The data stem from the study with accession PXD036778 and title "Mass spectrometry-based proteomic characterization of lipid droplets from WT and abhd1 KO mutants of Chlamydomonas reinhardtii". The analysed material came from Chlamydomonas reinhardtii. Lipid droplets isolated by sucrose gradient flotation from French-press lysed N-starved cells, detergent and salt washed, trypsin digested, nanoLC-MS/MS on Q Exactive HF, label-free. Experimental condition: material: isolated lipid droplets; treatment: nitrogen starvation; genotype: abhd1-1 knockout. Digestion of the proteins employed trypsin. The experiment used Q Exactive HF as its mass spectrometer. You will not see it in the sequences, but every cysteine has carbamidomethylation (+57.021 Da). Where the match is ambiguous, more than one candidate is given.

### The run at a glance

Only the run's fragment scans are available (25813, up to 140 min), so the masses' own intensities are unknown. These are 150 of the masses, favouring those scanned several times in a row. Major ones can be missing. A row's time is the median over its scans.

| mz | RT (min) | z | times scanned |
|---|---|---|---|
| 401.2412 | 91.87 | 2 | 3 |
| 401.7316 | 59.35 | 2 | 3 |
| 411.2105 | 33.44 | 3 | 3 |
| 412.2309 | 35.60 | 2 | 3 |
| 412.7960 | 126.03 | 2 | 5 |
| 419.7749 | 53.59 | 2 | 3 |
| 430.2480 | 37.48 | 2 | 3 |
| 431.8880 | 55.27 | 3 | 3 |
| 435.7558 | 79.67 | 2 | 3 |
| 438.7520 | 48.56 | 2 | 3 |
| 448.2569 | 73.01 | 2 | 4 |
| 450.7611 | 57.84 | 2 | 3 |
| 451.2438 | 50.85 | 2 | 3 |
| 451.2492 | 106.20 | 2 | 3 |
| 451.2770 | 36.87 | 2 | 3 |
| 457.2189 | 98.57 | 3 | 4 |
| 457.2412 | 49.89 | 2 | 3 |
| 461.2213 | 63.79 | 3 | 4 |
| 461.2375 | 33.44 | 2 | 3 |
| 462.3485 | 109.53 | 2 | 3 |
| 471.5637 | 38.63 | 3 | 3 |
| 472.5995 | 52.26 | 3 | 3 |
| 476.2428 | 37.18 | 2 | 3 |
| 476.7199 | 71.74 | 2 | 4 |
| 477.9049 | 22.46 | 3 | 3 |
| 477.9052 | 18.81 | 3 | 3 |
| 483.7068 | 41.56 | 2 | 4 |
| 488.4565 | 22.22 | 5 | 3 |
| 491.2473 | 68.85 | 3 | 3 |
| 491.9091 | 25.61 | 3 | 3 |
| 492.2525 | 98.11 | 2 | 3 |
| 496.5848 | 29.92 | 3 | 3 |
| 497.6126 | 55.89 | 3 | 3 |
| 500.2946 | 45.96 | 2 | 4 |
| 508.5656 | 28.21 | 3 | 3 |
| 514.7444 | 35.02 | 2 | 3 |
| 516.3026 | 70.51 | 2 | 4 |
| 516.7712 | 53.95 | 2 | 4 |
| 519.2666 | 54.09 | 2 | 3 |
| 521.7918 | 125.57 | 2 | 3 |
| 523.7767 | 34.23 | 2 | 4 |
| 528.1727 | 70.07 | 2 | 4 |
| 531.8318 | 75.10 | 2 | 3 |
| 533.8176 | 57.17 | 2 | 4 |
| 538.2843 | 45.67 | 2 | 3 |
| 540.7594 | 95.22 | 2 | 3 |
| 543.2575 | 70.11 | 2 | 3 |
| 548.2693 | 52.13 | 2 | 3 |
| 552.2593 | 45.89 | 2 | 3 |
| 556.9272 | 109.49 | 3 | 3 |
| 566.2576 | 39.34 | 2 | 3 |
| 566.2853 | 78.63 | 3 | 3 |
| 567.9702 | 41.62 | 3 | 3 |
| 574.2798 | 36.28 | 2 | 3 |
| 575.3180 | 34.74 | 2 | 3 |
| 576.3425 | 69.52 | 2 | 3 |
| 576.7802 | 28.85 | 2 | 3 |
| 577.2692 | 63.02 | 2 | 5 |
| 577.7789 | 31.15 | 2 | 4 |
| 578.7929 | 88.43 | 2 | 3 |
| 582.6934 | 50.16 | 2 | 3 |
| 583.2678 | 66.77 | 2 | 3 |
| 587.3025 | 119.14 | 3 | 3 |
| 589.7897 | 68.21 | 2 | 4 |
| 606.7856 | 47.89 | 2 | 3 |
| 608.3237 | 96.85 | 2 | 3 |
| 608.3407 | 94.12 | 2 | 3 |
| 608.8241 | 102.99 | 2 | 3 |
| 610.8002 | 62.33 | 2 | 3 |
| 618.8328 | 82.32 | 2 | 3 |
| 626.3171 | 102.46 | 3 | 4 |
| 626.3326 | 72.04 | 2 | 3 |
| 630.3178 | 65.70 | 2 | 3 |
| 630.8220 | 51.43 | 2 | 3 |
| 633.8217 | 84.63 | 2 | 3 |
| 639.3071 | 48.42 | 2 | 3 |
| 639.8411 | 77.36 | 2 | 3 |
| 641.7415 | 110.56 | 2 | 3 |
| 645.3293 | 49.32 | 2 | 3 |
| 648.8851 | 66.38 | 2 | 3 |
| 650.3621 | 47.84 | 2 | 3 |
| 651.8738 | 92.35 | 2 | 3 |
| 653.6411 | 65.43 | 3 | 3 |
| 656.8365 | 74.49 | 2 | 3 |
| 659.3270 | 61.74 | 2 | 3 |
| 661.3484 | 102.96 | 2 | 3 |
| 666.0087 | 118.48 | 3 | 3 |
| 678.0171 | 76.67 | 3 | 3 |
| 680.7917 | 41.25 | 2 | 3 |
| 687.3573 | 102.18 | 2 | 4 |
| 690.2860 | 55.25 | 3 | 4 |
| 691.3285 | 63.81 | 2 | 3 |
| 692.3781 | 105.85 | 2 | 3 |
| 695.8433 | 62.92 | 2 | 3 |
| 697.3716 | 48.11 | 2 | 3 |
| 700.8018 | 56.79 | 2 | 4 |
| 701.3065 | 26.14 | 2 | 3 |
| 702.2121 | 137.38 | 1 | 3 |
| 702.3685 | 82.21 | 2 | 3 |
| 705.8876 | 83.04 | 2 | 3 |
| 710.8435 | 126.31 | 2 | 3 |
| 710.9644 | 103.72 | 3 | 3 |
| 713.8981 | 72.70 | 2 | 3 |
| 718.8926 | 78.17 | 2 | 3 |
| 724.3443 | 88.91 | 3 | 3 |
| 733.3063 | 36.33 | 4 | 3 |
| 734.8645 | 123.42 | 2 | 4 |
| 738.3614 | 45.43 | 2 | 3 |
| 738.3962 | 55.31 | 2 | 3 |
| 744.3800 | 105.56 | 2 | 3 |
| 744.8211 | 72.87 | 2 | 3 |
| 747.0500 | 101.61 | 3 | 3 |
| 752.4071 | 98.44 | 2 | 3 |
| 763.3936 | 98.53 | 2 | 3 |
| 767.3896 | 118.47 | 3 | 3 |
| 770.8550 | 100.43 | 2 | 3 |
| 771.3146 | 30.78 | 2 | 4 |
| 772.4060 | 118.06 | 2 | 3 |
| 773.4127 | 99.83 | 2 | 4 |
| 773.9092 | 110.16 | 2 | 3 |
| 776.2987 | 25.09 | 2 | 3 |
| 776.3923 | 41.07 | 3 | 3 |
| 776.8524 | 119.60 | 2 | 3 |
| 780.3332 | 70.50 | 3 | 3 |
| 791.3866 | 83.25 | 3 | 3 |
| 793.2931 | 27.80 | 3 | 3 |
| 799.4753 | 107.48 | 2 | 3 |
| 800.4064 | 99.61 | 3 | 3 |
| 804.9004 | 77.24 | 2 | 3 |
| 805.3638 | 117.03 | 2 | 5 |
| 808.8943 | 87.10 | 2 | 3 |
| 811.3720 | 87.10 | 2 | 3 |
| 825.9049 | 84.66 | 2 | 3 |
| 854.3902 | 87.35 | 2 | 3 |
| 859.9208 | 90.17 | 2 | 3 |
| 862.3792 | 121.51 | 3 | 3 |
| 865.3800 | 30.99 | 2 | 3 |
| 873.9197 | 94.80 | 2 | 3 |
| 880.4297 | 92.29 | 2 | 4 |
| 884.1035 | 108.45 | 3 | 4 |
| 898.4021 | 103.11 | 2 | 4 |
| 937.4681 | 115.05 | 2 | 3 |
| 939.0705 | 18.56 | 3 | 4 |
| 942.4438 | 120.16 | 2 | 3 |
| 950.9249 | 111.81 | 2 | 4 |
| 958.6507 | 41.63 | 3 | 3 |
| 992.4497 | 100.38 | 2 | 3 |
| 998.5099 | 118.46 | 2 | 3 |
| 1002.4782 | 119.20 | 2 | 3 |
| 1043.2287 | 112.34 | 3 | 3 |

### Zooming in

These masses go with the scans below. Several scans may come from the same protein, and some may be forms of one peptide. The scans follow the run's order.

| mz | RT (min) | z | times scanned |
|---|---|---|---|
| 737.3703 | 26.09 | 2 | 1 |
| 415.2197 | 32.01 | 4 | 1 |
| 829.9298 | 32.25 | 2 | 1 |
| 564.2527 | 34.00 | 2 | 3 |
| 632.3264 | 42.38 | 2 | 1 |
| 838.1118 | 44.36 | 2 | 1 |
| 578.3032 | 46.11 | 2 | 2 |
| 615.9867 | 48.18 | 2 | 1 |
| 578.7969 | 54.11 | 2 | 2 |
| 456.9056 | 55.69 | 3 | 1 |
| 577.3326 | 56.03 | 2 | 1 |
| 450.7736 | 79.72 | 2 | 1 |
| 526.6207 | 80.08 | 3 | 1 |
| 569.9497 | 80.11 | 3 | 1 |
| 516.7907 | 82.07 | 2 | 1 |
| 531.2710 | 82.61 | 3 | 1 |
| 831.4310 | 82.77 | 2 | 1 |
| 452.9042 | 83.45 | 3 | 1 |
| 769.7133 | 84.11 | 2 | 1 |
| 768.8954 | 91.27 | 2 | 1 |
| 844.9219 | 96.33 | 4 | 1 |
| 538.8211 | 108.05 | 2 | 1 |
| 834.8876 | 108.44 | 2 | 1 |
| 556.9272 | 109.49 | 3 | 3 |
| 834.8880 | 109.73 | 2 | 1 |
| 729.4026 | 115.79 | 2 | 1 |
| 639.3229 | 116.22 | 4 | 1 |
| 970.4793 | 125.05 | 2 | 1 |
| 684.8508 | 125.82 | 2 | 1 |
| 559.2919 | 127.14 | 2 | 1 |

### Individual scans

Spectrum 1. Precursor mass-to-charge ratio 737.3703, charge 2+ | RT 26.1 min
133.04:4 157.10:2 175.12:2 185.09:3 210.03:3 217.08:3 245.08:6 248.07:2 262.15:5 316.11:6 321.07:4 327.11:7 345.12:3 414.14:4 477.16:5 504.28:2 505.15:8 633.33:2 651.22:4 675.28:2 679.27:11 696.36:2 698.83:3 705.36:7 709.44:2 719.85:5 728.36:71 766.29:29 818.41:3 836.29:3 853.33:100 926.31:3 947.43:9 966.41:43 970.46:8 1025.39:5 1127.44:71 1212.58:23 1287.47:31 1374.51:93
Proposed peptides:
#1 QLERENAELESR | 99%
What each peak is:
133.04 4 unassigned
157.10 2 unassigned
175.12 2 y1
185.09 3 unassigned
210.03 3 unassigned
217.08 3 unassigned
245.08 6 unassigned
248.07 2 unassigned
262.15 5 y2
316.11 6 unassigned
321.07 4 unassigned
327.11 7 unassigned
345.12 3 unassigned
414.14 4 unassigned
477.16 5 unassigned
504.28 2 y4
505.15 8 unassigned
633.33 2 y5
651.22 4 unassigned
675.28 2 unassigned
679.27 11 unassigned
696.36 2 unassigned
698.83 3 unassigned
705.36 7 unassigned
709.44 2 unassigned
719.85 5 unassigned
728.36 71 parent-18^2
766.29 29 unassigned
818.41 3 y7
836.29 3 unassigned
853.33 100 unassigned
926.31 3 unassigned
947.43 9 y8
966.41 43 unassigned
970.46 8 b8
1025.39 5 unassigned
1127.44 71 unassigned
1212.58 23 b10
1287.47 31 unassigned
1374.51 93 unassigned

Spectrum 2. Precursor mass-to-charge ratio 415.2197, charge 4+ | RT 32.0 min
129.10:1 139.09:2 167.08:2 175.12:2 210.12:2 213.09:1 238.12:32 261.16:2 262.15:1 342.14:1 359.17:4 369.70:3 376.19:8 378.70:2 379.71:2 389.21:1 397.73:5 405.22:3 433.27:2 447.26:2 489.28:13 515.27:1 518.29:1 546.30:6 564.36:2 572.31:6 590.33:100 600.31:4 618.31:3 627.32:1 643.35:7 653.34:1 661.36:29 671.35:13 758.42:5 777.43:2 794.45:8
Proposed peptides:
#1 KRPLSPDVM(+15.99)EIDNK | 90%
From: Uncharacterized protein (CHLRE_01g020350v5, A8HPU2)
What each peak is:
129.10 1 y1-18
139.09 2 unassigned
167.08 2 unassigned
175.12 2 unassigned
210.12 2 unassigned
213.09 1 unassigned
238.12 32 unassigned
261.16 2 y2
262.15 1 unassigned
342.14 1 unassigned
359.17 4 unassigned
369.70 3 unassigned
376.19 8 unassigned
378.70 2 unassigned
379.71 2 unassigned
389.21 1 unassigned
397.73 5 b7^2
405.22 3 unassigned
433.27 2 unassigned
447.26 2 b8^2
489.28 13 unassigned
515.27 1 unassigned
518.29 1 unassigned
546.30 6 unassigned
564.36 2 b5-18
572.31 6 unassigned
590.33 100 unassigned
600.31 4 unassigned
618.31 3 y5
627.32 1 unassigned
643.35 7 unassigned
653.34 1 unassigned
661.36 29 unassigned
671.35 13 unassigned
758.42 5 unassigned
777.43 2 b7-17
794.45 8 b7

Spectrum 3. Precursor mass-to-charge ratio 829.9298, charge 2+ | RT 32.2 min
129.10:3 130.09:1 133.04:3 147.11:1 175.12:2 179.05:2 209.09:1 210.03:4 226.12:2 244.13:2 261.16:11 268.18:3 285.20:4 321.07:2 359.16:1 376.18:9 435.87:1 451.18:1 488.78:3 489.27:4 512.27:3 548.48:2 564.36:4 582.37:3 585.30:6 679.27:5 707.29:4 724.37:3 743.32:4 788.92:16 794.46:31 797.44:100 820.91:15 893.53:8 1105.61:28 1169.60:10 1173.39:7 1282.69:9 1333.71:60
Proposed peptides:
#1 KRPLSPDVM(+15.99)EIDNK with an M+1 precursor | 99%
From: Uncharacterized protein (CHLRE_01g020350v5, A8HPU2)
What each peak is:
129.10 3 y1-18
130.09 1 y1-17
133.04 3 unassigned
147.11 1 y1
175.12 2 unassigned
179.05 2 unassigned
209.09 1 unassigned
210.03 4 unassigned
226.12 2 unassigned
244.13 2 y2-17
261.16 11 y2
268.18 3 b2-17
285.20 4 b2
321.07 2 unassigned
359.16 1 y3-17
376.18 9 y3
435.87 1 unassigned
451.18 1 unassigned
488.78 3 unassigned
489.27 4 y4
512.27 3 b9-17^2
548.48 2 unassigned
564.36 4 b5-18
582.37 3 b5
585.30 6 b10^2
679.27 5 unassigned
707.29 4 unassigned
724.37 3 unassigned
743.32 4 unassigned
788.92 16 unassigned
794.46 31 b7
797.44 100 parent-64^2
820.91 15 parent-17^2
893.53 8 b8
1105.61 28 unassigned
1169.60 10 b10
1173.39 7 unassigned
1282.69 9 b11
1333.71 60 b12-64

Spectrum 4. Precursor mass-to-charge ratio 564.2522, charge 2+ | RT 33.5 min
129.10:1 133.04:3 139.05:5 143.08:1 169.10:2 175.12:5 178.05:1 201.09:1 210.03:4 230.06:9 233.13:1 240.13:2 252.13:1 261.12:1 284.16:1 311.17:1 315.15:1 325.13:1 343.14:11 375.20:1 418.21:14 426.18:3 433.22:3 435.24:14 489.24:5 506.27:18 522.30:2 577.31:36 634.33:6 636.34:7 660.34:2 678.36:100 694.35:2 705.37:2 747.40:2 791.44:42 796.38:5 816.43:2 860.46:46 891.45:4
Proposed peptides: no reliable match

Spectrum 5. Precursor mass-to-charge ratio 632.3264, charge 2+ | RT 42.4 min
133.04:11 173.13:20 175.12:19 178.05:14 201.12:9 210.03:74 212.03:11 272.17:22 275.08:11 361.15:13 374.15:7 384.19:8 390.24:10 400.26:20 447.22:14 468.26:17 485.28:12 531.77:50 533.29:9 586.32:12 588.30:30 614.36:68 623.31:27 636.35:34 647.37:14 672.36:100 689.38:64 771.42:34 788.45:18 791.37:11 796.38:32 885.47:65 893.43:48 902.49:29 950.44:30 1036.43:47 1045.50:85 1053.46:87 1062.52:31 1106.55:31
Proposed peptides:
#1 SLCNVGFGRPR with an M+1 precursor | 99%
What each peak is:
133.04 11 imm. C(cam)
173.13 20 a2
175.12 19 y1
178.05 14 unassigned
201.12 9 b2
210.03 74 unassigned
212.03 11 unassigned
272.17 22 y2
275.08 11 CN internal
361.15 13 b3
374.15 7 CNV internal
384.19 8 unassigned
390.24 10 unassigned
400.26 20 unassigned
447.22 14 unassigned
468.26 17 y4-17
485.28 12 unassigned
531.77 50 y9^2
533.29 9 unassigned
586.32 12 unassigned
588.30 30 unassigned
614.36 68 unassigned
623.31 27 parent-17^2
636.35 34 unassigned
647.37 14 unassigned
672.36 100 y6-17
689.38 64 y6
771.42 34 y7-17
788.45 18 y7
791.37 11 unassigned
796.38 32 unassigned
885.47 65 y8-17
893.43 48 unassigned
902.49 29 y8
950.44 30 unassigned
1036.43 47 unassigned
1045.50 85 y9-17
1053.46 87 unassigned
1062.52 31 y9
1106.55 31 unassigned

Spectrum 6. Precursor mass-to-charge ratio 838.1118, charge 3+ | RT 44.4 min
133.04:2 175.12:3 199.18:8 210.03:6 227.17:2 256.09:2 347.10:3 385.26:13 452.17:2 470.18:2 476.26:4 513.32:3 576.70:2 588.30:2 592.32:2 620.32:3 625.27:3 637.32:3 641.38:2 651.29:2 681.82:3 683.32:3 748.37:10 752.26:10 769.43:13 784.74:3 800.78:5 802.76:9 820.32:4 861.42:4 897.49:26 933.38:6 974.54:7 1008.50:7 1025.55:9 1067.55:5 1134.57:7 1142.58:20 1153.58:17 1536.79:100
Proposed peptides:
#1 IIGSQPLHQPASQQQQQQQPLR with an M+2 precursor | 90%
From: phytol kinase (CHLRE_17g740100v5, A0A2K3CRN4)
What each peak is:
133.04 2 unassigned
175.12 3 y1
199.18 8 a2
210.03 6 unassigned
227.17 2 b2
256.09 2 unassigned
347.10 3 unassigned
385.26 13 y3
452.17 2 unassigned
470.18 2 unassigned
476.26 4 QPLH internal
513.32 3 y4
576.70 2 unassigned
588.30 2 unassigned
592.32 2 unassigned
620.32 3 unassigned
625.27 3 unassigned
637.32 3 unassigned
641.38 2 y5
651.29 2 unassigned
681.82 3 unassigned
683.32 3 unassigned
748.37 10 unassigned
752.26 10 unassigned
769.43 13 y6
784.74 3 unassigned
800.78 5 unassigned
802.76 9 unassigned
820.32 4 unassigned
861.42 4 unassigned
897.49 26 y7
933.38 6 unassigned
974.54 7 b9
1008.50 7 unassigned
1025.55 9 y8
1067.55 5 unassigned
1134.57 7 unassigned
1142.58 20 y20^2
1153.58 17 unassigned
1536.79 100 y13

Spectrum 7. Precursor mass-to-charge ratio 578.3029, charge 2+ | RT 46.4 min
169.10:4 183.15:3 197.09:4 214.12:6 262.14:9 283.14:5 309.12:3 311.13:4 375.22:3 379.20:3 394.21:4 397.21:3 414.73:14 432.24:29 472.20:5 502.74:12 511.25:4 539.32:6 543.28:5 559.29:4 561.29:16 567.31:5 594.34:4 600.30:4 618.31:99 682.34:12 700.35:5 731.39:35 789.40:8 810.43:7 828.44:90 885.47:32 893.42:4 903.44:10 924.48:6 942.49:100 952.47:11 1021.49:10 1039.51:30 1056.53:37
Proposed peptides:
#1 VNGGPLGEGLDK | 99%
From: a variant or close relative of Chlorophyll a-b binding protein of LHCII type I, chloroplastic (cabII-1, P14273)
What each peak is:
169.10 4 unassigned
183.15 3 unassigned
197.09 4 b2-17
214.12 6 b2
262.14 9 y2
283.14 5 unassigned
309.12 3 unassigned
311.13 4 b4-17
375.22 3 y3
379.20 3 unassigned
394.21 4 unassigned
397.21 3 PLGE internal
414.73 14 y8^2
432.24 29 y4
472.20 5 unassigned
502.74 12 unassigned
511.25 4 unassigned
539.32 6 unassigned
543.28 5 y5-18
559.29 4 unassigned
561.29 16 y5
567.31 5 PLGEGL internal
594.34 4 unassigned
600.30 4 y6-18
618.31 99 y6
682.34 12 unassigned
700.35 5 unassigned
731.39 35 y7
789.40 8 unassigned
810.43 7 y8-18
828.44 90 y8
885.47 32 y9
893.42 4 unassigned
903.44 10 unassigned
924.48 6 y10-18
942.49 100 y10
952.47 11 unassigned
1021.49 10 unassigned
1039.51 30 y11-17
1056.53 37 y11

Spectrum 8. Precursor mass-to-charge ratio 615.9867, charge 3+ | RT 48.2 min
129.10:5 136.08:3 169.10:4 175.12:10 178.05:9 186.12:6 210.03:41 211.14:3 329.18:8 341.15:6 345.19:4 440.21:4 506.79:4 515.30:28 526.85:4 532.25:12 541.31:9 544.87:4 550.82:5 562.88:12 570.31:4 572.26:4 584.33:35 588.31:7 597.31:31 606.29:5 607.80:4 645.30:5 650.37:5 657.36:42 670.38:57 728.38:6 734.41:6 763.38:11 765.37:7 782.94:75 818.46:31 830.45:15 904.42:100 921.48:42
Proposed peptides:
#1 STRYPPSDITAPDGAVAK | 90%
From: Ubiquinol oxidase (CHLRE_03g172500v5, A8IEF7)
What each peak is:
129.10 5 y1-18
136.08 3 imm. Y
169.10 4 unassigned
175.12 10 unassigned
178.05 9 unassigned
186.12 6 unassigned
210.03 41 unassigned
211.14 3 unassigned
329.18 8 y7^2
341.15 6 APDG internal
345.19 4 b3
440.21 4 unassigned
506.79 4 unassigned
515.30 28 unassigned
526.85 4 unassigned
532.25 12 unassigned
541.31 9 unassigned
544.87 4 unassigned
550.82 5 unassigned
562.88 12 unassigned
570.31 4 unassigned
572.26 4 unassigned
584.33 35 unassigned
588.31 7 unassigned
597.31 31 unassigned
606.29 5 unassigned
607.80 4 unassigned
645.30 5 unassigned
650.37 5 unassigned
657.36 42 y7
670.38 57 unassigned
728.38 6 y8
734.41 6 unassigned
763.38 11 unassigned
765.37 7 b15^2
782.94 75 unassigned
818.46 31 unassigned
830.45 15 unassigned
904.42 100 b8
921.48 42 unassigned

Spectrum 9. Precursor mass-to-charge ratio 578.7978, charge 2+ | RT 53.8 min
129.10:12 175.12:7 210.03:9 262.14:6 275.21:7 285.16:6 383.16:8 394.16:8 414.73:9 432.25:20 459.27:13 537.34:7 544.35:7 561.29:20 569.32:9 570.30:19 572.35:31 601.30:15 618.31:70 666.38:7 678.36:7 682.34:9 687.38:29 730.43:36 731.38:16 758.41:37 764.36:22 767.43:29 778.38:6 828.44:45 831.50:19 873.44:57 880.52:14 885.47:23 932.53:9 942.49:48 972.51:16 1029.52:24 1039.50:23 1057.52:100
Against scan 7, this peptide measures about 0.99 Da heavier. Shared peaks include scan 7's y2, y4, y5, y6, y8, y8^2, y9 and y10. Shifted by that mass: that scan's y11 to 1057.52.
Proposed peptides:
#1 VN(+0.98)GGPLGEGLDK | 99%
From: a variant or close relative of Chlorophyll a-b binding protein of LHCII type I, chloroplastic (cabII-1, P14273)
What each peak is:
129.10 12 y1-18
175.12 7 unassigned
210.03 9 unassigned
262.14 6 y2
275.21 7 unassigned
285.16 6 unassigned
383.16 8 unassigned
394.16 8 unassigned
414.73 9 y8^2
432.25 20 y4
459.27 13 unassigned
537.34 7 unassigned
544.35 7 unassigned
561.29 20 y5
569.32 9 unassigned
570.30 19 unassigned
572.35 31 unassigned
601.30 15 unassigned
618.31 70 y6
666.38 7 unassigned
678.36 7 unassigned
682.34 9 unassigned
687.38 29 unassigned
730.43 36 unassigned
731.38 16 unassigned
758.41 37 unassigned
764.36 22 b9-18
767.43 29 unassigned
778.38 6 unassigned
828.44 45 y8
831.50 19 unassigned
873.44 57 unassigned
880.52 14 unassigned
885.47 23 y9
932.53 9 unassigned
942.49 48 y10
972.51 16 unassigned
1029.52 24 unassigned
1039.50 23 y11-18
1057.52 100 y11

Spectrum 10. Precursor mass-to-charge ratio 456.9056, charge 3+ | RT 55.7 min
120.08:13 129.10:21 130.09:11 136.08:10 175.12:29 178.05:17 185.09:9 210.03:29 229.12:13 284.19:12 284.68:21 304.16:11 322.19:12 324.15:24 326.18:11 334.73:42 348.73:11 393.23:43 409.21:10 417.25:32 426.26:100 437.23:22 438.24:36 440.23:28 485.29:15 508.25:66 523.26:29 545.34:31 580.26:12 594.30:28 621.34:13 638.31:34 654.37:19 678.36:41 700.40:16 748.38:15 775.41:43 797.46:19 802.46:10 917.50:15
Proposed peptides:
#1 VNTHAAPGLDAFR | 99%
From: Derlin (CHLRE_12g523500v5, A8J5Q5)
What each peak is:
120.08 13 imm. F
129.10 21 unassigned
130.09 11 unassigned
136.08 10 unassigned
175.12 29 y1
178.05 17 unassigned
185.09 9 unassigned
210.03 29 unassigned
229.12 13 unassigned
284.19 12 unassigned
284.68 21 unassigned
304.16 11 unassigned
322.19 12 y2
324.15 24 unassigned
326.18 11 unassigned
334.73 42 unassigned
348.73 11 unassigned
393.23 43 y3
409.21 10 unassigned
417.25 32 unassigned
426.26 100 unassigned
437.23 22 unassigned
438.24 36 unassigned
440.23 28 unassigned
485.29 15 unassigned
508.25 66 y4
523.26 29 b5
545.34 31 unassigned
580.26 12 unassigned
594.30 28 b6
621.34 13 y5
638.31 34 unassigned
654.37 19 unassigned
678.36 41 y6
700.40 16 unassigned
748.38 15 b8
775.41 43 y7
797.46 19 unassigned
802.46 10 unassigned
917.50 15 unassigned

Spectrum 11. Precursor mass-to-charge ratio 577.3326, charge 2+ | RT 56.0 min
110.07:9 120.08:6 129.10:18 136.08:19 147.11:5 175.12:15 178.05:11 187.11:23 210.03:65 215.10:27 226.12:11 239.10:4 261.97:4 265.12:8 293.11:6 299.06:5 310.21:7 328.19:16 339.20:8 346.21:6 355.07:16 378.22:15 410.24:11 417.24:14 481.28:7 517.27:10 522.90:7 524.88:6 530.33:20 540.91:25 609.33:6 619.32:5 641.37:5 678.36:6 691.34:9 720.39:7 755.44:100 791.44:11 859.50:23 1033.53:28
Proposed peptides:
#1 DVLAPQLAAQK | 99%
From: Uncharacterized protein (CHLRE_13g584950v5, A0A2K3D0M5)
What each peak is:
110.07 9 unassigned
120.08 6 unassigned
129.10 18 y1-18
136.08 19 unassigned
147.11 5 y1
175.12 15 unassigned
178.05 11 unassigned
187.11 23 a2
210.03 65 unassigned
215.10 27 b2
226.12 11 PQ internal
239.10 4 unassigned
261.97 4 unassigned
265.12 8 unassigned
293.11 6 unassigned
299.06 5 unassigned
310.21 7 unassigned
328.19 16 b3
339.20 8 PQL internal
346.21 6 y3
355.07 16 unassigned
378.22 15 y7^2
410.24 11 LAPQ internal
417.24 14 y4
481.28 7 PQLAA internal
517.27 10 unassigned
522.90 7 unassigned
524.88 6 unassigned
530.33 20 y5
540.91 25 unassigned
609.33 6 unassigned
619.32 5 unassigned
641.37 5 unassigned
678.36 6 unassigned
691.34 9 unassigned
720.39 7 b7-17
755.44 100 y7
791.44 11 unassigned
859.50 23 unassigned
1033.53 28 unassigned

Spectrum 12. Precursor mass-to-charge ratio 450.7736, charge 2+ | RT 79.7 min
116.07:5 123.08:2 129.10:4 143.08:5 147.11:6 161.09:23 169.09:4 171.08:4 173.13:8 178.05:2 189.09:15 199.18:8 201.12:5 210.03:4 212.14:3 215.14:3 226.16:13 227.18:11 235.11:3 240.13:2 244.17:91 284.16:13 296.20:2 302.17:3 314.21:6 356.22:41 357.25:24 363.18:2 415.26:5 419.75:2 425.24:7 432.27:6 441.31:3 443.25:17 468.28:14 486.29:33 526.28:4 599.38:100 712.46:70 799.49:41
Proposed peptides:
#1 TSLLELPK | 99%
From: Uncharacterized protein (CHLRE_01g020350v5, A8HPU2)
What each peak is:
116.07 5 unassigned
123.08 2 unassigned
129.10 4 y1-18
143.08 5 unassigned
147.11 6 y1
161.09 23 a2
169.09 4 unassigned
171.08 4 b2-18
173.13 8 SL-28 internal
178.05 2 unassigned
189.09 15 b2
199.18 8 LL-28 internal
201.12 5 SL internal
210.03 4 unassigned
212.14 3 unassigned
215.14 3 unassigned
226.16 13 y2-18
227.18 11 LL internal
235.11 3 unassigned
240.13 2 unassigned
244.17 91 y2
284.16 13 b3-18
296.20 2 SLL-18 internal
302.17 3 b3
314.21 6 SLL internal
356.22 41 LLE internal
357.25 24 y3
363.18 2 unassigned
415.26 5 b4
419.75 2 unassigned
425.24 7 unassigned
432.27 6 unassigned
441.31 3 unassigned
443.25 17 SLLE internal
468.28 14 y4-18
486.29 33 y4
526.28 4 b5-18
599.38 100 y5
712.46 70 y6
799.49 41 y7

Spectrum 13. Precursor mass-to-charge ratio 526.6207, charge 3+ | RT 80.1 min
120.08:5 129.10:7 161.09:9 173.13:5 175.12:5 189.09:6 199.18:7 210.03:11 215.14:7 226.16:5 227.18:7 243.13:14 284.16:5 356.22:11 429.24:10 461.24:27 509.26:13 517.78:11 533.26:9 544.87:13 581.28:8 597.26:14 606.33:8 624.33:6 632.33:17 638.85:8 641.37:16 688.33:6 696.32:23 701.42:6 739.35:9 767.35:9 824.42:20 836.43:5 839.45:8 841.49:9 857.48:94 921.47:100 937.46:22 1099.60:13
Compared with scan 12, the neutral mass is about 677.31 Da heavier. Recurring here: that scan's b2. Moved by the same mass: that scan's y1 to 824.42 (y7 here), y2 to 921.47 (y8 here).
Proposed peptides:
#1 TSLLELPKVEM(+15.99)SSK | 99%
From: Uncharacterized protein (CHLRE_01g020350v5, A8HPU2)
What each peak is:
120.08 5 unassigned
129.10 7 y1-18
161.09 9 y3^2
173.13 5 unassigned
175.12 5 unassigned
189.09 6 b2
199.18 7 LL-28 internal
210.03 11 unassigned
215.14 7 LE-28 internal
226.16 5 PK internal
227.18 7 LL internal
243.13 14 LE internal
284.16 5 b3-18
356.22 11 LLE internal
429.24 10 y8-64^2
461.24 27 y8^2
509.26 13 y9-17^2
517.78 11 y9^2
533.26 9 y5-64
544.87 13 unassigned
581.28 8 unassigned
597.26 14 y5
606.33 8 unassigned
624.33 6 unassigned
632.33 17 y6-64
638.85 8 y11^2
641.37 16 unassigned
688.33 6 unassigned
696.32 23 y6
701.42 6 unassigned
739.35 9 unassigned
767.35 9 unassigned
824.42 20 y7
836.43 5 unassigned
839.45 8 unassigned
841.49 9 unassigned
857.48 94 y8-64
921.47 100 y8
937.46 22 unassigned
1099.60 13 y10-64

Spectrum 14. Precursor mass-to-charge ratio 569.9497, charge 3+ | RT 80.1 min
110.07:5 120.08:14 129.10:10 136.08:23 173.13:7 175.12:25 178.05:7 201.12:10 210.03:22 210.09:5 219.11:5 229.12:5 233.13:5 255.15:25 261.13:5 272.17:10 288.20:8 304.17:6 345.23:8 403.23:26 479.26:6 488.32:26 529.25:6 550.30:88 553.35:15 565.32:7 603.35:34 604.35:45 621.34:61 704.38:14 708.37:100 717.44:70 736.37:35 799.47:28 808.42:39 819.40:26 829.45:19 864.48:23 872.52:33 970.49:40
Proposed peptides:
#1 VELHAADTYSAFVER | 99%
From: Ubiquinol oxidase (CHLRE_03g172500v5, A8IEF7)
What each peak is:
110.07 5 imm. H
120.08 14 imm. F
129.10 10 unassigned
136.08 23 imm. Y
173.13 7 unassigned
175.12 25 y1
178.05 7 unassigned
201.12 10 a2
210.03 22 unassigned
210.09 5 unassigned
219.11 5 AF internal
229.12 5 b2
233.13 5 unassigned
255.15 25 unassigned
261.13 5 unassigned
272.17 10 unassigned
288.20 8 unassigned
304.17 6 y2
345.23 8 unassigned
403.23 26 y3
479.26 6 b4
488.32 26 unassigned
529.25 6 unassigned
550.30 88 b5
553.35 15 unassigned
565.32 7 unassigned
603.35 34 unassigned
604.35 45 unassigned
621.34 61 b6
704.38 14 unassigned
708.37 100 y6
717.44 70 unassigned
736.37 35 b7
799.47 28 unassigned
808.42 39 unassigned
819.40 26 b8-18
829.45 19 unassigned
864.48 23 unassigned
872.52 33 unassigned
970.49 40 unassigned

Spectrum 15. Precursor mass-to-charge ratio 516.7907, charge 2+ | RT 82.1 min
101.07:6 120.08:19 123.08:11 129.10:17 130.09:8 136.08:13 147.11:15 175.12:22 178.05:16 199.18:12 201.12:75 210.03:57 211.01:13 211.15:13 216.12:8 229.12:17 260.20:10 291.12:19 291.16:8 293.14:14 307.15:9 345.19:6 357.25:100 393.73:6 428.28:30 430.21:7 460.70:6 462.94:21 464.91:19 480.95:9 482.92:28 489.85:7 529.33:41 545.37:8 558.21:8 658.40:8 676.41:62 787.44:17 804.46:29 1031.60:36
Proposed peptides:
#1 DLQFTAPIK | 99%
From: VASt domain-containing protein (CHLRE_16g664050v5, A0A2K3CTR2)
What each peak is:
101.07 6 imm. Q
120.08 19 imm. F
123.08 11 unassigned
129.10 17 y1-18
130.09 8 y1-17
136.08 13 unassigned
147.11 15 y1
175.12 22 unassigned
178.05 16 unassigned
199.18 12 unassigned
201.12 75 a2
210.03 57 unassigned
211.01 13 unassigned
211.15 13 PI internal
216.12 8 unassigned
229.12 17 b2
260.20 10 y2
291.12 19 unassigned
291.16 8 unassigned
293.14 14 unassigned
307.15 9 unassigned
345.19 6 unassigned
357.25 100 y3
393.73 6 y7-18^2
428.28 30 y4
430.21 7 unassigned
460.70 6 unassigned
462.94 21 unassigned
464.91 19 unassigned
480.95 9 unassigned
482.92 28 unassigned
489.85 7 unassigned
529.33 41 y5
545.37 8 unassigned
558.21 8 unassigned
658.40 8 y6-18
676.41 62 y6
787.44 17 y7-17
804.46 29 y7
1031.60 36 unassigned

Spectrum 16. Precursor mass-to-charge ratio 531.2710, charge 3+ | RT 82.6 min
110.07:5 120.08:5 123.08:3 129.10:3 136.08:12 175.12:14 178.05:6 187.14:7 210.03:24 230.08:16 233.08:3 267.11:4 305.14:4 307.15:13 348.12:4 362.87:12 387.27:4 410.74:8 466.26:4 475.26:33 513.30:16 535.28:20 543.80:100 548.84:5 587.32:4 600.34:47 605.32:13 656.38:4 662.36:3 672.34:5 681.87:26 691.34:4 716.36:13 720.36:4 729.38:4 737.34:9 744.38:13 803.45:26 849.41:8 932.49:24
Proposed peptides:
#1 DNYLHEFTQLRR | 99%
From: Ubiquinol oxidase (CHLRE_03g172500v5, A8IEF7)
What each peak is:
110.07 5 imm. H
120.08 5 imm. F
123.08 3 unassigned
129.10 3 unassigned
136.08 12 imm. Y
175.12 14 y1
178.05 6 unassigned
187.14 7 unassigned
210.03 24 unassigned
230.08 16 b2
233.08 3 unassigned
267.11 4 HE internal
305.14 4 unassigned
307.15 13 unassigned
348.12 4 unassigned
362.87 12 unassigned
387.27 4 unassigned
410.74 8 y6^2
466.26 4 y7-18^2
475.26 33 y7^2
513.30 16 unassigned
535.28 20 y8-17^2
543.80 100 y8^2
548.84 5 unassigned
587.32 4 unassigned
600.34 47 y9^2
605.32 13 unassigned
656.38 4 y5-17
662.36 3 unassigned
672.34 5 unassigned
681.87 26 y10^2
691.34 4 unassigned
716.36 13 unassigned
720.36 4 unassigned
729.38 4 unassigned
737.34 9 unassigned
744.38 13 unassigned
803.45 26 y6-17
849.41 8 unassigned
932.49 24 y7-17

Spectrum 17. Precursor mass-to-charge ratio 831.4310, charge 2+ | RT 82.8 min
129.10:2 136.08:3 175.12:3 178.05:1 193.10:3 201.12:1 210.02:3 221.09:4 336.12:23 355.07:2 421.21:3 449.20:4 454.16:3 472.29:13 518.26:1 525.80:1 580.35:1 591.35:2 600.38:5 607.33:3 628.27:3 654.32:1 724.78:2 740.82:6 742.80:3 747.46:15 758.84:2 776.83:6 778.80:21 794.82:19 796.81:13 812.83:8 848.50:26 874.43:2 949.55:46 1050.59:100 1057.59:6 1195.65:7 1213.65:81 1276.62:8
Proposed peptides:
#1 GYDLYTTTFKPTVR | 99%
From: Serine aminopeptidase S33 domain-containing protein (CHLRE_17g718600v5, A0A2K3CQ50)
What each peak is:
129.10 2 unassigned
136.08 3 imm. Y
175.12 3 y1
178.05 1 unassigned
193.10 3 a2
201.12 1 TV internal
210.02 3 unassigned
221.09 4 b2
336.12 23 b3
355.07 2 unassigned
421.21 3 a4
449.20 4 b4
454.16 3 unassigned
472.29 13 y4
518.26 1 unassigned
525.80 1 y9^2
580.35 1 unassigned
591.35 2 unassigned
600.38 5 y5
607.33 3 y10^2
628.27 3 unassigned
654.32 1 unassigned
724.78 2 unassigned
740.82 6 unassigned
742.80 3 unassigned
747.46 15 y6
758.84 2 unassigned
776.83 6 unassigned
778.80 21 unassigned
794.82 19 unassigned
796.81 13 unassigned
812.83 8 unassigned
848.50 26 y7
874.43 2 unassigned
949.55 46 y8
1050.59 100 y9
1057.59 6 unassigned
1195.65 7 y10-18
1213.65 81 y10
1276.62 8 unassigned

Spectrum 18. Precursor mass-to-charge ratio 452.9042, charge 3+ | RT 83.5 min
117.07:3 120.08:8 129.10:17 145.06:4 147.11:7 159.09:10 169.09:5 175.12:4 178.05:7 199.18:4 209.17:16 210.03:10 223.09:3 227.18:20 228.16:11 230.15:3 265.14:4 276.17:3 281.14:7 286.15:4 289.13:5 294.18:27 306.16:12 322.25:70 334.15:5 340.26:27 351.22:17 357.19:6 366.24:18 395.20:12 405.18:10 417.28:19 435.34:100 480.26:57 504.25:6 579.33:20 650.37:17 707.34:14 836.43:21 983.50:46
Proposed peptides:
#1 SGTKFGEAVWFK | 99%
From: Chlorophyll a-b binding protein of LHCII type I, chloroplastic (cabII-1, P14273)
What each peak is:
117.07 3 a2
120.08 8 imm. F
129.10 17 y1-18
145.06 4 b2
147.11 7 y1
159.09 10 imm. W
169.09 5 unassigned
175.12 4 unassigned
178.05 7 unassigned
199.18 4 unassigned
209.17 16 unassigned
210.03 10 unassigned
223.09 3 unassigned
227.18 20 unassigned
228.16 11 unassigned
230.15 3 unassigned
265.14 4 unassigned
276.17 3 y2-18
281.14 7 b6-17^2
286.15 4 unassigned
289.13 5 unassigned
294.18 27 y2
306.16 12 unassigned
322.25 70 unassigned
334.15 5 unassigned
340.26 27 unassigned
351.22 17 unassigned
357.19 6 unassigned
366.24 18 unassigned
395.20 12 unassigned
405.18 10 FGEA internal
417.28 19 unassigned
435.34 100 unassigned
480.26 57 y3
504.25 6 unassigned
579.33 20 y4
650.37 17 y5
707.34 14 b7
836.43 21 y7
983.50 46 y8

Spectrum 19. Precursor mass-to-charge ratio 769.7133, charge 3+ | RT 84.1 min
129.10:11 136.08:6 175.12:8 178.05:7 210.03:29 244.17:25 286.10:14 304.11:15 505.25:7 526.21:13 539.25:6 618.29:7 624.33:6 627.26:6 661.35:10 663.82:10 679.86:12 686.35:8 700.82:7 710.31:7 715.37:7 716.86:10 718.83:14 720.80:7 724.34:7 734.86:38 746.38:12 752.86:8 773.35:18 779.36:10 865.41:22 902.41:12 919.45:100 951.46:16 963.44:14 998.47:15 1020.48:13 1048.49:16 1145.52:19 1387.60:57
Proposed peptides:
#1 STDVTAVVEEGAFHDLHHDPK with an M+3 precursor | 90%
From: Serine aminopeptidase S33 domain-containing protein (CHLRE_17g718600v5, A0A2K3CQ50)
What each peak is:
129.10 11 y1-18
136.08 6 unassigned
175.12 8 unassigned
178.05 7 unassigned
210.03 29 unassigned
244.17 25 y2
286.10 14 b3-18
304.11 15 b3
505.25 7 unassigned
526.21 13 unassigned
539.25 6 unassigned
618.29 7 unassigned
624.33 6 unassigned
627.26 6 unassigned
661.35 10 unassigned
663.82 10 unassigned
679.86 12 unassigned
686.35 8 unassigned
700.82 7 unassigned
710.31 7 unassigned
715.37 7 unassigned
716.86 10 unassigned
718.83 14 unassigned
720.80 7 unassigned
724.34 7 unassigned
734.86 38 unassigned
746.38 12 y6
752.86 8 unassigned
773.35 18 unassigned
779.36 10 unassigned
865.41 22 y15^2
902.41 12 unassigned
919.45 100 unassigned
951.46 16 y17^2
963.44 14 unassigned
998.47 15 y8
1020.48 13 unassigned
1048.49 16 unassigned
1145.52 19 unassigned
1387.60 57 unassigned

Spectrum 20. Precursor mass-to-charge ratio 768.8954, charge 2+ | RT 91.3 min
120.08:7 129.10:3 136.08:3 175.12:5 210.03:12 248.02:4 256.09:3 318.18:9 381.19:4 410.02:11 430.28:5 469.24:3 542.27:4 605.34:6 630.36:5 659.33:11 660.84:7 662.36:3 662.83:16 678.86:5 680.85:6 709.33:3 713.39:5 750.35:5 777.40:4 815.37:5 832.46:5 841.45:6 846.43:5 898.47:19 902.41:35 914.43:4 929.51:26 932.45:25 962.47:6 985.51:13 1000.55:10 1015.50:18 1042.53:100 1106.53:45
Proposed peptides:
#1 IGFLGSGQM(+15.99)AEALAR | 99%
From: Pyrroline-5-carboxylate reductase (CHLRE_03g154550v5, A8J7M2)
What each peak is:
120.08 7 imm. F
129.10 3 unassigned
136.08 3 unassigned
175.12 5 y1
210.03 12 unassigned
248.02 4 unassigned
256.09 3 unassigned
318.18 9 b3
381.19 4 unassigned
410.02 11 unassigned
430.28 5 y4
469.24 3 unassigned
542.27 4 unassigned
605.34 6 unassigned
630.36 5 y6
659.33 11 unassigned
660.84 7 unassigned
662.36 3 unassigned
662.83 16 unassigned
678.86 5 unassigned
680.85 6 unassigned
709.33 3 unassigned
713.39 5 unassigned
750.35 5 unassigned
777.40 4 y7
815.37 5 unassigned
832.46 5 unassigned
841.45 6 y8-64
846.43 5 unassigned
898.47 19 y9-64
902.41 35 unassigned
914.43 4 unassigned
929.51 26 unassigned
932.45 25 unassigned
962.47 6 y9
985.51 13 y10-64
1000.55 10 unassigned
1015.50 18 unassigned
1042.53 100 y11-64
1106.53 45 y11

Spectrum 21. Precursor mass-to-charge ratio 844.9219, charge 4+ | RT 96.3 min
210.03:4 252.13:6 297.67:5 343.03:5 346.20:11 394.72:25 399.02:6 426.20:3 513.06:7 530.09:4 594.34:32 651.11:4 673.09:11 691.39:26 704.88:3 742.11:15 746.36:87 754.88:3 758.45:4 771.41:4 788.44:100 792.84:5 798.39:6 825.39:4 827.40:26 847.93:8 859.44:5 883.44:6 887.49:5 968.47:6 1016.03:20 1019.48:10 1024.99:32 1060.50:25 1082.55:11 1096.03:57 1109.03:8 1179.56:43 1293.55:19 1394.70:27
Proposed peptides:
#1 NVSVNHFLGLSEPYHAPGEAAPATEPPPPPQR | 90%
From: ABC transporter domain-containing protein (CHLRE_15g637761v5, A0A2K3CWL4)
What each peak is:
210.03 4 unassigned
252.13 6 unassigned
297.67 5 y5^2
343.03 5 unassigned
346.20 11 y6^2
394.72 25 y7^2
399.02 6 unassigned
426.20 3 PGEAA internal
513.06 7 unassigned
530.09 4 unassigned
594.34 32 y5
651.11 4 unassigned
673.09 11 unassigned
691.39 26 y6
704.88 3 unassigned
742.11 15 unassigned
746.36 87 unassigned
754.88 3 unassigned
758.45 4 unassigned
771.41 4 y7-17
788.44 100 y7
792.84 5 unassigned
798.39 6 b7
825.39 4 unassigned
827.40 26 unassigned
847.93 8 unassigned
859.44 5 unassigned
883.44 6 b16^2
887.49 5 unassigned
968.47 6 unassigned
1016.03 20 unassigned
1019.48 10 unassigned
1024.99 32 b19^2
1060.50 25 b20^2
1082.55 11 unassigned
1096.03 57 b21^2
1109.03 8 unassigned
1179.56 43 unassigned
1293.55 19 unassigned
1394.70 27 b13

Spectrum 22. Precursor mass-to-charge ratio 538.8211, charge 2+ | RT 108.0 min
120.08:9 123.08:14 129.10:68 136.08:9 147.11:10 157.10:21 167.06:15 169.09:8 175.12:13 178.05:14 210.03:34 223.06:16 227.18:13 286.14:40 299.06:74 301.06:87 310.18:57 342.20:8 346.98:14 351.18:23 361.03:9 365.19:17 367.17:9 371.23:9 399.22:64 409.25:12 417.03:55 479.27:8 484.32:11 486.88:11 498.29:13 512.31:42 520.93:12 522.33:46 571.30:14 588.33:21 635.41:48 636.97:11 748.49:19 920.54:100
Proposed peptides:
#1 GVGDLILVYK | 99%
From: ABC transporter domain-containing protein (CHLRE_15g637761v5, A0A2K3CWL4)
What each peak is:
120.08 9 unassigned
123.08 14 unassigned
129.10 68 a2
136.08 9 imm. Y
147.11 10 y1
157.10 21 b2
167.06 15 unassigned
169.09 8 unassigned
175.12 13 unassigned
178.05 14 unassigned
210.03 34 unassigned
223.06 16 unassigned
227.18 13 unassigned
286.14 40 GDL internal
299.06 74 unassigned
301.06 87 unassigned
310.18 57 y2
342.20 8 DLI internal
346.98 14 unassigned
351.18 23 unassigned
361.03 9 unassigned
365.19 17 unassigned
367.17 9 unassigned
371.23 9 unassigned
399.22 64 GDLI internal
409.25 12 y3
417.03 55 unassigned
479.27 8 unassigned
484.32 11 unassigned
486.88 11 unassigned
498.29 13 unassigned
512.31 42 unassigned
520.93 12 unassigned
522.33 46 y4
571.30 14 unassigned
588.33 21 unassigned
635.41 48 y5
636.97 11 unassigned
748.49 19 unassigned
920.54 100 y8

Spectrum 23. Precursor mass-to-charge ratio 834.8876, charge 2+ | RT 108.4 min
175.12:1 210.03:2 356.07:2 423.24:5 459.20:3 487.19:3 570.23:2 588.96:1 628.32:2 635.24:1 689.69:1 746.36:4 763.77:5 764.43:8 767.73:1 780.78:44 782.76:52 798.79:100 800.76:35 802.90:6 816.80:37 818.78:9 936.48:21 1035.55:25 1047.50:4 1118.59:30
Proposed peptides:
#1 SFDHM(+15.99)VGDLIDFTR | 90%
From: Serine aminopeptidase S33 domain-containing protein (CHLRE_17g718600v5, A0A2K3CQ50)
What each peak is:
175.12 1 y1
210.03 2 unassigned
356.07 2 unassigned
423.24 5 y3
459.20 3 unassigned
487.19 3 b4
570.23 2 b5-64
588.96 1 unassigned
628.32 2 unassigned
635.24 1 unassigned
689.69 1 unassigned
746.36 4 unassigned
763.77 5 unassigned
764.43 8 y6
767.73 1 unassigned
780.78 44 unassigned
782.76 52 unassigned
798.79 100 unassigned
800.76 35 unassigned
802.90 6 unassigned
816.80 37 unassigned
818.78 9 unassigned
936.48 21 y8
1035.55 25 y9
1047.50 4 unassigned
1118.59 30 y10-64

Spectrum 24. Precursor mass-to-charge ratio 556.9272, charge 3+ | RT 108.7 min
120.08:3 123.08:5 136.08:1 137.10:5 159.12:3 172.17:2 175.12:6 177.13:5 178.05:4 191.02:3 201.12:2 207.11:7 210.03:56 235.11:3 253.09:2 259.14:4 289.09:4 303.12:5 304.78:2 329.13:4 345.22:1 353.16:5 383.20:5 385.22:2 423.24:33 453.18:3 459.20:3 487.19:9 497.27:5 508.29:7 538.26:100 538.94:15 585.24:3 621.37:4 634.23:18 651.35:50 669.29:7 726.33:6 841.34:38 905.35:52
Same neutral mass as scan 23, in a different charge state and at about the same time. Shared peaks include that scan's b4, y1 and y3.
Proposed peptides:
#1 SFDHM(+15.99)VGDLIDFTR | 99%
From: Serine aminopeptidase S33 domain-containing protein (CHLRE_17g718600v5, A0A2K3CQ50)
What each peak is:
120.08 3 imm. F
123.08 5 unassigned
136.08 1 unassigned
137.10 5 unassigned
159.12 3 unassigned
172.17 2 unassigned
175.12 6 y1
177.13 5 unassigned
178.05 4 unassigned
191.02 3 unassigned
201.12 2 unassigned
207.11 7 a2
210.03 56 unassigned
235.11 3 b2
253.09 2 DH internal
259.14 4 y2-17
289.09 4 unassigned
303.12 5 unassigned
304.78 2 unassigned
329.13 4 unassigned
345.22 1 unassigned
353.16 5 unassigned
383.20 5 unassigned
385.22 2 unassigned
423.24 33 y3
453.18 3 b8^2
459.20 3 a4
487.19 9 b4
497.27 5 unassigned
508.29 7 unassigned
538.26 100 y4
538.94 15 unassigned
585.24 3 unassigned
621.37 4 unassigned
634.23 18 b5
651.35 50 y5
669.29 7 unassigned
726.33 6 unassigned
841.34 38 b8-64
905.35 52 b8

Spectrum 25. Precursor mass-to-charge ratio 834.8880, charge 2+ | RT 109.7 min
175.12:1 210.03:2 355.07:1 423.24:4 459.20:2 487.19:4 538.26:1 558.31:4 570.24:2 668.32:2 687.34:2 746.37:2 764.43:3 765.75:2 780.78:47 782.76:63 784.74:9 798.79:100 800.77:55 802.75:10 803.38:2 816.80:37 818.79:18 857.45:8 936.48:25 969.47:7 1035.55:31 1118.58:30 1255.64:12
Same precursor as scan 23. The peaks in common include that scan's b4, y1, y3, y6, y8 and y9.
Proposed peptides:
#1 SFDHM(+15.99)VGDLIDFTR | 90%
From: Serine aminopeptidase S33 domain-containing protein (CHLRE_17g718600v5, A0A2K3CQ50)
What each peak is:
175.12 1 y1
210.03 2 unassigned
355.07 1 unassigned
423.24 4 y3
459.20 2 a4
487.19 4 b4
538.26 1 y4
558.31 4 unassigned
570.24 2 unassigned
668.32 2 unassigned
687.34 2 unassigned
746.37 2 unassigned
764.43 3 y6
765.75 2 unassigned
780.78 47 unassigned
782.76 63 unassigned
784.74 9 unassigned
798.79 100 unassigned
800.77 55 unassigned
802.75 10 unassigned
803.38 2 unassigned
816.80 37 unassigned
818.79 18 unassigned
857.45 8 unassigned
936.48 25 y8
969.47 7 unassigned
1035.55 31 y9
1118.58 30 y10-64
1255.64 12 unassigned

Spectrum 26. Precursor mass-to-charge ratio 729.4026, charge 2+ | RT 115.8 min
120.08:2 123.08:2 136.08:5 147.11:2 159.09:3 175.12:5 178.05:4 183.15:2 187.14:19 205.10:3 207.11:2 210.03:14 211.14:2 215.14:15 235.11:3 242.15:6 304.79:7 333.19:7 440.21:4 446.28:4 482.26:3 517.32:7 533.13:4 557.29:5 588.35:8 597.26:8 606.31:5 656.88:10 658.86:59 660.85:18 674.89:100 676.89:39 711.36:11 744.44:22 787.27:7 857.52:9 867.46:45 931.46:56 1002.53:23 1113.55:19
Proposed peptides:
#1 TIIQEEGVAALWK | 99%
From: Uncharacterized protein (CHLRE_06g260200v5, A8HXK7)
What each peak is:
120.08 2 unassigned
123.08 2 unassigned
136.08 5 unassigned
147.11 2 y1
159.09 3 imm. W
175.12 5 unassigned
178.05 4 unassigned
183.15 2 unassigned
187.14 19 a2
205.10 3 unassigned
207.11 2 unassigned
210.03 14 unassigned
211.14 2 unassigned
215.14 15 b2
235.11 3 unassigned
242.15 6 VAA internal
304.79 7 unassigned
333.19 7 y2
440.21 4 unassigned
446.28 4 y3
482.26 3 unassigned
517.32 7 y4
533.13 4 unassigned
557.29 5 y10-17^2
588.35 8 y5
597.26 8 unassigned
606.31 5 unassigned
656.88 10 unassigned
658.86 59 unassigned
660.85 18 unassigned
674.89 100 unassigned
676.89 39 unassigned
711.36 11 unassigned
744.44 22 y7
787.27 7 unassigned
857.52 9 unassigned
867.46 45 unassigned
931.46 56 unassigned
1002.53 23 y9
1113.55 19 y10-17

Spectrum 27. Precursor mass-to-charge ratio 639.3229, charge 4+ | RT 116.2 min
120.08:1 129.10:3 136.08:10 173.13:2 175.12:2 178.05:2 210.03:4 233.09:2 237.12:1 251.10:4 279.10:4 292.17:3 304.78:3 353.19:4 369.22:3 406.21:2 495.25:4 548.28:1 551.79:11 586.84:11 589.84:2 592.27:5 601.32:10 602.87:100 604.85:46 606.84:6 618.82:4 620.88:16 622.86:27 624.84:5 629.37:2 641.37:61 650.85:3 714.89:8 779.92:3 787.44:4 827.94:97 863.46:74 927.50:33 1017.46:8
Proposed peptides:
#1 YDSATYKAPEQVVLYFNAYRR | 99%
From: Flagellar associated protein (CHLRE_02g081050v5, A0A2K3E0J7)
What each peak is:
120.08 1 imm. F
129.10 3 unassigned
136.08 10 imm. Y
173.13 2 unassigned
175.12 2 y1
178.05 2 unassigned
210.03 4 unassigned
233.09 2 unassigned
237.12 1 unassigned
251.10 4 a2
279.10 4 b2
292.17 3 YK internal
304.78 3 unassigned
353.19 4 unassigned
369.22 3 unassigned
406.21 2 unassigned
495.25 4 y7^2
548.28 1 unassigned
551.79 11 y8^2
586.84 11 unassigned
589.84 2 unassigned
592.27 5 unassigned
601.32 10 y9^2
602.87 100 unassigned
604.85 46 unassigned
606.84 6 unassigned
618.82 4 unassigned
620.88 16 unassigned
622.86 27 unassigned
624.84 5 unassigned
629.37 2 unassigned
641.37 61 unassigned
650.85 3 unassigned
714.89 8 y11^2
779.92 3 unassigned
787.44 4 unassigned
827.94 97 y13^2
863.46 74 y14^2
927.50 33 y15^2
1017.46 8 unassigned

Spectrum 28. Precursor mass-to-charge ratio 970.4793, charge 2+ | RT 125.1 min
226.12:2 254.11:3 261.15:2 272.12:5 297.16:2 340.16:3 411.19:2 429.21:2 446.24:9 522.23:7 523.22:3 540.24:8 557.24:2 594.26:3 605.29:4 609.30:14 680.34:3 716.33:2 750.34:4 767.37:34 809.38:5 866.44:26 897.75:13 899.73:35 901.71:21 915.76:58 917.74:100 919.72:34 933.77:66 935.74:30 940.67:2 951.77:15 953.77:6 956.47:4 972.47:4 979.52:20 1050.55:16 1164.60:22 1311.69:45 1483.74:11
Proposed peptides:
#1 EAAANTAFNAIVSAYNANK | 99%
From: Flagellar associated protein (CHLRE_02g081050v5, A0A2K3E0J7)
What each peak is:
226.12 2 unassigned
254.11 3 b3-18
261.15 2 y2
272.12 5 b3
297.16 2 unassigned
340.16 3 unassigned
411.19 2 unassigned
429.21 2 y4-17
446.24 9 y4
522.23 7 unassigned
523.22 3 unassigned
540.24 8 b6-18
557.24 2 unassigned
594.26 3 unassigned
605.29 4 unassigned
609.30 14 y5
680.34 3 y6
716.33 2 unassigned
750.34 4 y7-17
767.37 34 y7
809.38 5 unassigned
866.44 26 y8
897.75 13 unassigned
899.73 35 unassigned
901.71 21 unassigned
915.76 58 unassigned
917.74 100 unassigned
919.72 34 unassigned
933.77 66 unassigned
935.74 30 unassigned
940.67 2 unassigned
951.77 15 unassigned
953.77 6 unassigned
956.47 4 unassigned
972.47 4 unassigned
979.52 20 y9
1050.55 16 y10
1164.60 22 y11
1311.69 45 unassigned
1483.74 11 y14

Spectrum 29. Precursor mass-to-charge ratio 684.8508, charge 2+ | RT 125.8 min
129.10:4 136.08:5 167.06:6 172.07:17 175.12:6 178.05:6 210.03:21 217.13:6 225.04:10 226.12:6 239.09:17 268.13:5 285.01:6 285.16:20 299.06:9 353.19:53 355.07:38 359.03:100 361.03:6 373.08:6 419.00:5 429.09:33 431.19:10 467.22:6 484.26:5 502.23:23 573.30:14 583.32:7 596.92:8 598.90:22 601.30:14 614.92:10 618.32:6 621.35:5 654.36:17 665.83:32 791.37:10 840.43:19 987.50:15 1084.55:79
Proposed peptides:
#1 NGIPFGEAVW(+3.99)FK | 90%
From: a variant or close relative of Chlorophyll a-b binding protein of LHCII type I, chloroplastic (cabII-1, P14273)
What each peak is:
129.10 4 y1-18
136.08 5 unassigned
167.06 6 unassigned
172.07 17 b2
175.12 6 unassigned
178.05 6 unassigned
210.03 21 unassigned
217.13 6 unassigned
225.04 10 unassigned
226.12 6 unassigned
239.09 17 unassigned
268.13 5 b3-17
285.01 6 unassigned
285.16 20 b3
299.06 9 unassigned
353.19 53 unassigned
355.07 38 unassigned
359.03 100 unassigned
361.03 6 unassigned
373.08 6 unassigned
419.00 5 unassigned
429.09 33 unassigned
431.19 10 PFGE internal
467.22 6 y3-17
484.26 5 y3
502.23 23 PFGEA internal
573.30 14 unassigned
583.32 7 y4
596.92 8 unassigned
598.90 22 unassigned
601.30 14 PFGEAV internal
614.92 10 unassigned
618.32 6 unassigned
621.35 5 unassigned
654.36 17 y5
665.83 32 unassigned
791.37 10 unassigned
840.43 19 y7
987.50 15 y8
1084.55 79 y9

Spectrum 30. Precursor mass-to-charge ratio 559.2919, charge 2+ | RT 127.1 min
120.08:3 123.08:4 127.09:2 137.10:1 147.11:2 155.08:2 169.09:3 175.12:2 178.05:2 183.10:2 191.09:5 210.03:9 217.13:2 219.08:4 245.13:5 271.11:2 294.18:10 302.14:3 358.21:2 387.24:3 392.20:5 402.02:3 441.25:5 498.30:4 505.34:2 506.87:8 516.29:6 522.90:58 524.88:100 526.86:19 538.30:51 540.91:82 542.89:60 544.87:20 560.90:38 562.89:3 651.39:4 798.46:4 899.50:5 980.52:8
Proposed peptides:
#1 M(+15.99)ATFLPFFK | 99%
From: TLC domain-containing protein (CHLRE_08g358531v5, A0A2K3DG53)
What each peak is:
120.08 3 imm. F
123.08 4 unassigned
127.09 2 unassigned
137.10 1 unassigned
147.11 2 y1
155.08 2 b2-64
169.09 3 unassigned
175.12 2 unassigned
178.05 2 unassigned
183.10 2 unassigned
191.09 5 a2
210.03 9 unassigned
217.13 2 unassigned
219.08 4 b2
245.13 5 unassigned
271.11 2 unassigned
294.18 10 y2
302.14 3 unassigned
358.21 2 unassigned
387.24 3 unassigned
392.20 5 unassigned
402.02 3 unassigned
441.25 5 y3
498.30 4 unassigned
505.34 2 unassigned
506.87 8 unassigned
516.29 6 unassigned
522.90 58 unassigned
524.88 100 unassigned
526.86 19 unassigned
538.30 51 y4
540.91 82 unassigned
542.89 60 unassigned
544.87 20 unassigned
560.90 38 unassigned
562.89 3 unassigned
651.39 4 y5
798.46 4 y6
899.50 5 y7
980.52 8 unassigned

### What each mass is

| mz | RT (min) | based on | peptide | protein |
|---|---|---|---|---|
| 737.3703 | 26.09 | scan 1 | QLERENAELESR | - |
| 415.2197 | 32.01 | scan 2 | KRPLSPDVM(+15.99)EIDNK | Uncharacterized protein (A8HPU2) |
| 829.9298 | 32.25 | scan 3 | KRPLSPDVM(+15.99)EIDNK with an M+1 precursor | Uncharacterized protein (A8HPU2) |
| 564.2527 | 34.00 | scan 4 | unlabelled | - |
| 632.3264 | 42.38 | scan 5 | SLCNVGFGRPR with an M+1 precursor | - |
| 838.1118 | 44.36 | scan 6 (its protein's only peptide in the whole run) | IIGSQPLHQPASQQQQQQQPLR with an M+2 precursor | phytol kinase (A0A2K3CRN4) (rests on one peptide) |
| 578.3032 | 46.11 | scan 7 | VNGGPLGEGLDK | a variant or close relative of cabII-1 |
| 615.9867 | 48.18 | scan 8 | STRYPPSDITAPDGAVAK | Ubiquinol oxidase (A8IEF7) |
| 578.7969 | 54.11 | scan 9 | VN(+0.98)GGPLGEGLDK | a variant or close relative of cabII-1 |
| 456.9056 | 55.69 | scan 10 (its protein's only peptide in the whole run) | VNTHAAPGLDAFR | Derlin (A8J5Q5) (rests on one peptide) |
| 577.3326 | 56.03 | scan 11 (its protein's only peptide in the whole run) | DVLAPQLAAQK | Uncharacterized protein (A0A2K3D0M5) (rests on one peptide) |
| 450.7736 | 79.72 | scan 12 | TSLLELPK | Uncharacterized protein (A8HPU2) |
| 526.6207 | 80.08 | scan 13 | TSLLELPKVEM(+15.99)SSK | Uncharacterized protein (A8HPU2) |
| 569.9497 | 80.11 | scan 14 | VELHAADTYSAFVER | Ubiquinol oxidase (A8IEF7) |
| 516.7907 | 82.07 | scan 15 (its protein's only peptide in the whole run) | DLQFTAPIK | VASt domain-containing protein (A0A2K3CTR2) (rests on one peptide) |
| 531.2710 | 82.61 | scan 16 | DNYLHEFTQLRR | Ubiquinol oxidase (A8IEF7) |
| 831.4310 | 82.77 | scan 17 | GYDLYTTTFKPTVR | Serine aminopeptidase S33 domain-containing protein (A0A2K3CQ50) |
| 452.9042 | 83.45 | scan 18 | SGTKFGEAVWFK | cabII-1 |
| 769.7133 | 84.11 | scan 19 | STDVTAVVEEGAFHDLHHDPK with an M+3 precursor | Serine aminopeptidase S33 domain-containing protein (A0A2K3CQ50) |
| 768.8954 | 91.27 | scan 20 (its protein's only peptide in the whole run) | IGFLGSGQM(+15.99)AEALAR | Pyrroline-5-carboxylate reductase (A8J7M2) (rests on one peptide) |
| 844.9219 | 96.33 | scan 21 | NVSVNHFLGLSEPYHAPGEAAPATEPPPPPQR | ABC transporter domain-containing protein (A0A2K3CWL4) |
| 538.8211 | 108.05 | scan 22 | GVGDLILVYK | ABC transporter domain-containing protein (A0A2K3CWL4) |
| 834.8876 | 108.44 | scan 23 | SFDHM(+15.99)VGDLIDFTR | Serine aminopeptidase S33 domain-containing protein (A0A2K3CQ50) |
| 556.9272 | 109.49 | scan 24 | SFDHM(+15.99)VGDLIDFTR | Serine aminopeptidase S33 domain-containing protein (A0A2K3CQ50) |
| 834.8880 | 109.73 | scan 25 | SFDHM(+15.99)VGDLIDFTR | Serine aminopeptidase S33 domain-containing protein (A0A2K3CQ50) |
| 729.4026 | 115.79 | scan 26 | TIIQEEGVAALWK | Uncharacterized protein (A8HXK7) |
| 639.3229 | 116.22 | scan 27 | YDSATYKAPEQVVLYFNAYRR | Flagellar associated protein (A0A2K3E0J7) |
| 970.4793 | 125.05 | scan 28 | EAAANTAFNAIVSAYNANK | Flagellar associated protein (A0A2K3E0J7) |
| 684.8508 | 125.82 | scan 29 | NGIPFGEAVW(+3.99)FK | a variant or close relative of cabII-1 |
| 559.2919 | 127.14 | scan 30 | M(+15.99)ATFLPFFK | TLC domain-containing protein (A0A2K3DG53) |

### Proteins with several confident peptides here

- Scans 2, 3, 12 and 13: 3 peptides of Uncharacterized protein (CHLRE_01g020350v5, A8HPU2). These scans cover residues 72-85 and 174-187 of its 203 residues.
- Scans 7, 9, 18 and 29: 3 peptides of Chlorophyll a-b binding protein of LHCII type I, chloroplastic (cabII-1, P14273) or of its close relatives.
- Scans 8, 14 and 16: 3 peptides of Ubiquinol oxidase (CHLRE_03g172500v5, A8IEF7). These scans cover residues 84-113 and 312-326 of its 416 residues.
- Scans 17, 19, 23, 24 and 25: 3 peptides of Serine aminopeptidase S33 domain-containing protein (CHLRE_17g718600v5, A0A2K3CQ50). These scans cover residues 38-51, 114-127 and 314-334 of its 352 residues.
- Scans 21 and 22: 2 peptides of ABC transporter domain-containing protein (CHLRE_15g637761v5, A0A2K3CWL4). These scans cover residues 408-417 and 453-484 of its 786 residues.
- Scans 27 and 28: 2 peptides of Flagellar associated protein (CHLRE_02g081050v5, A0A2K3E0J7). These scans cover residues 218-236 and 262-282 of its 529 residues.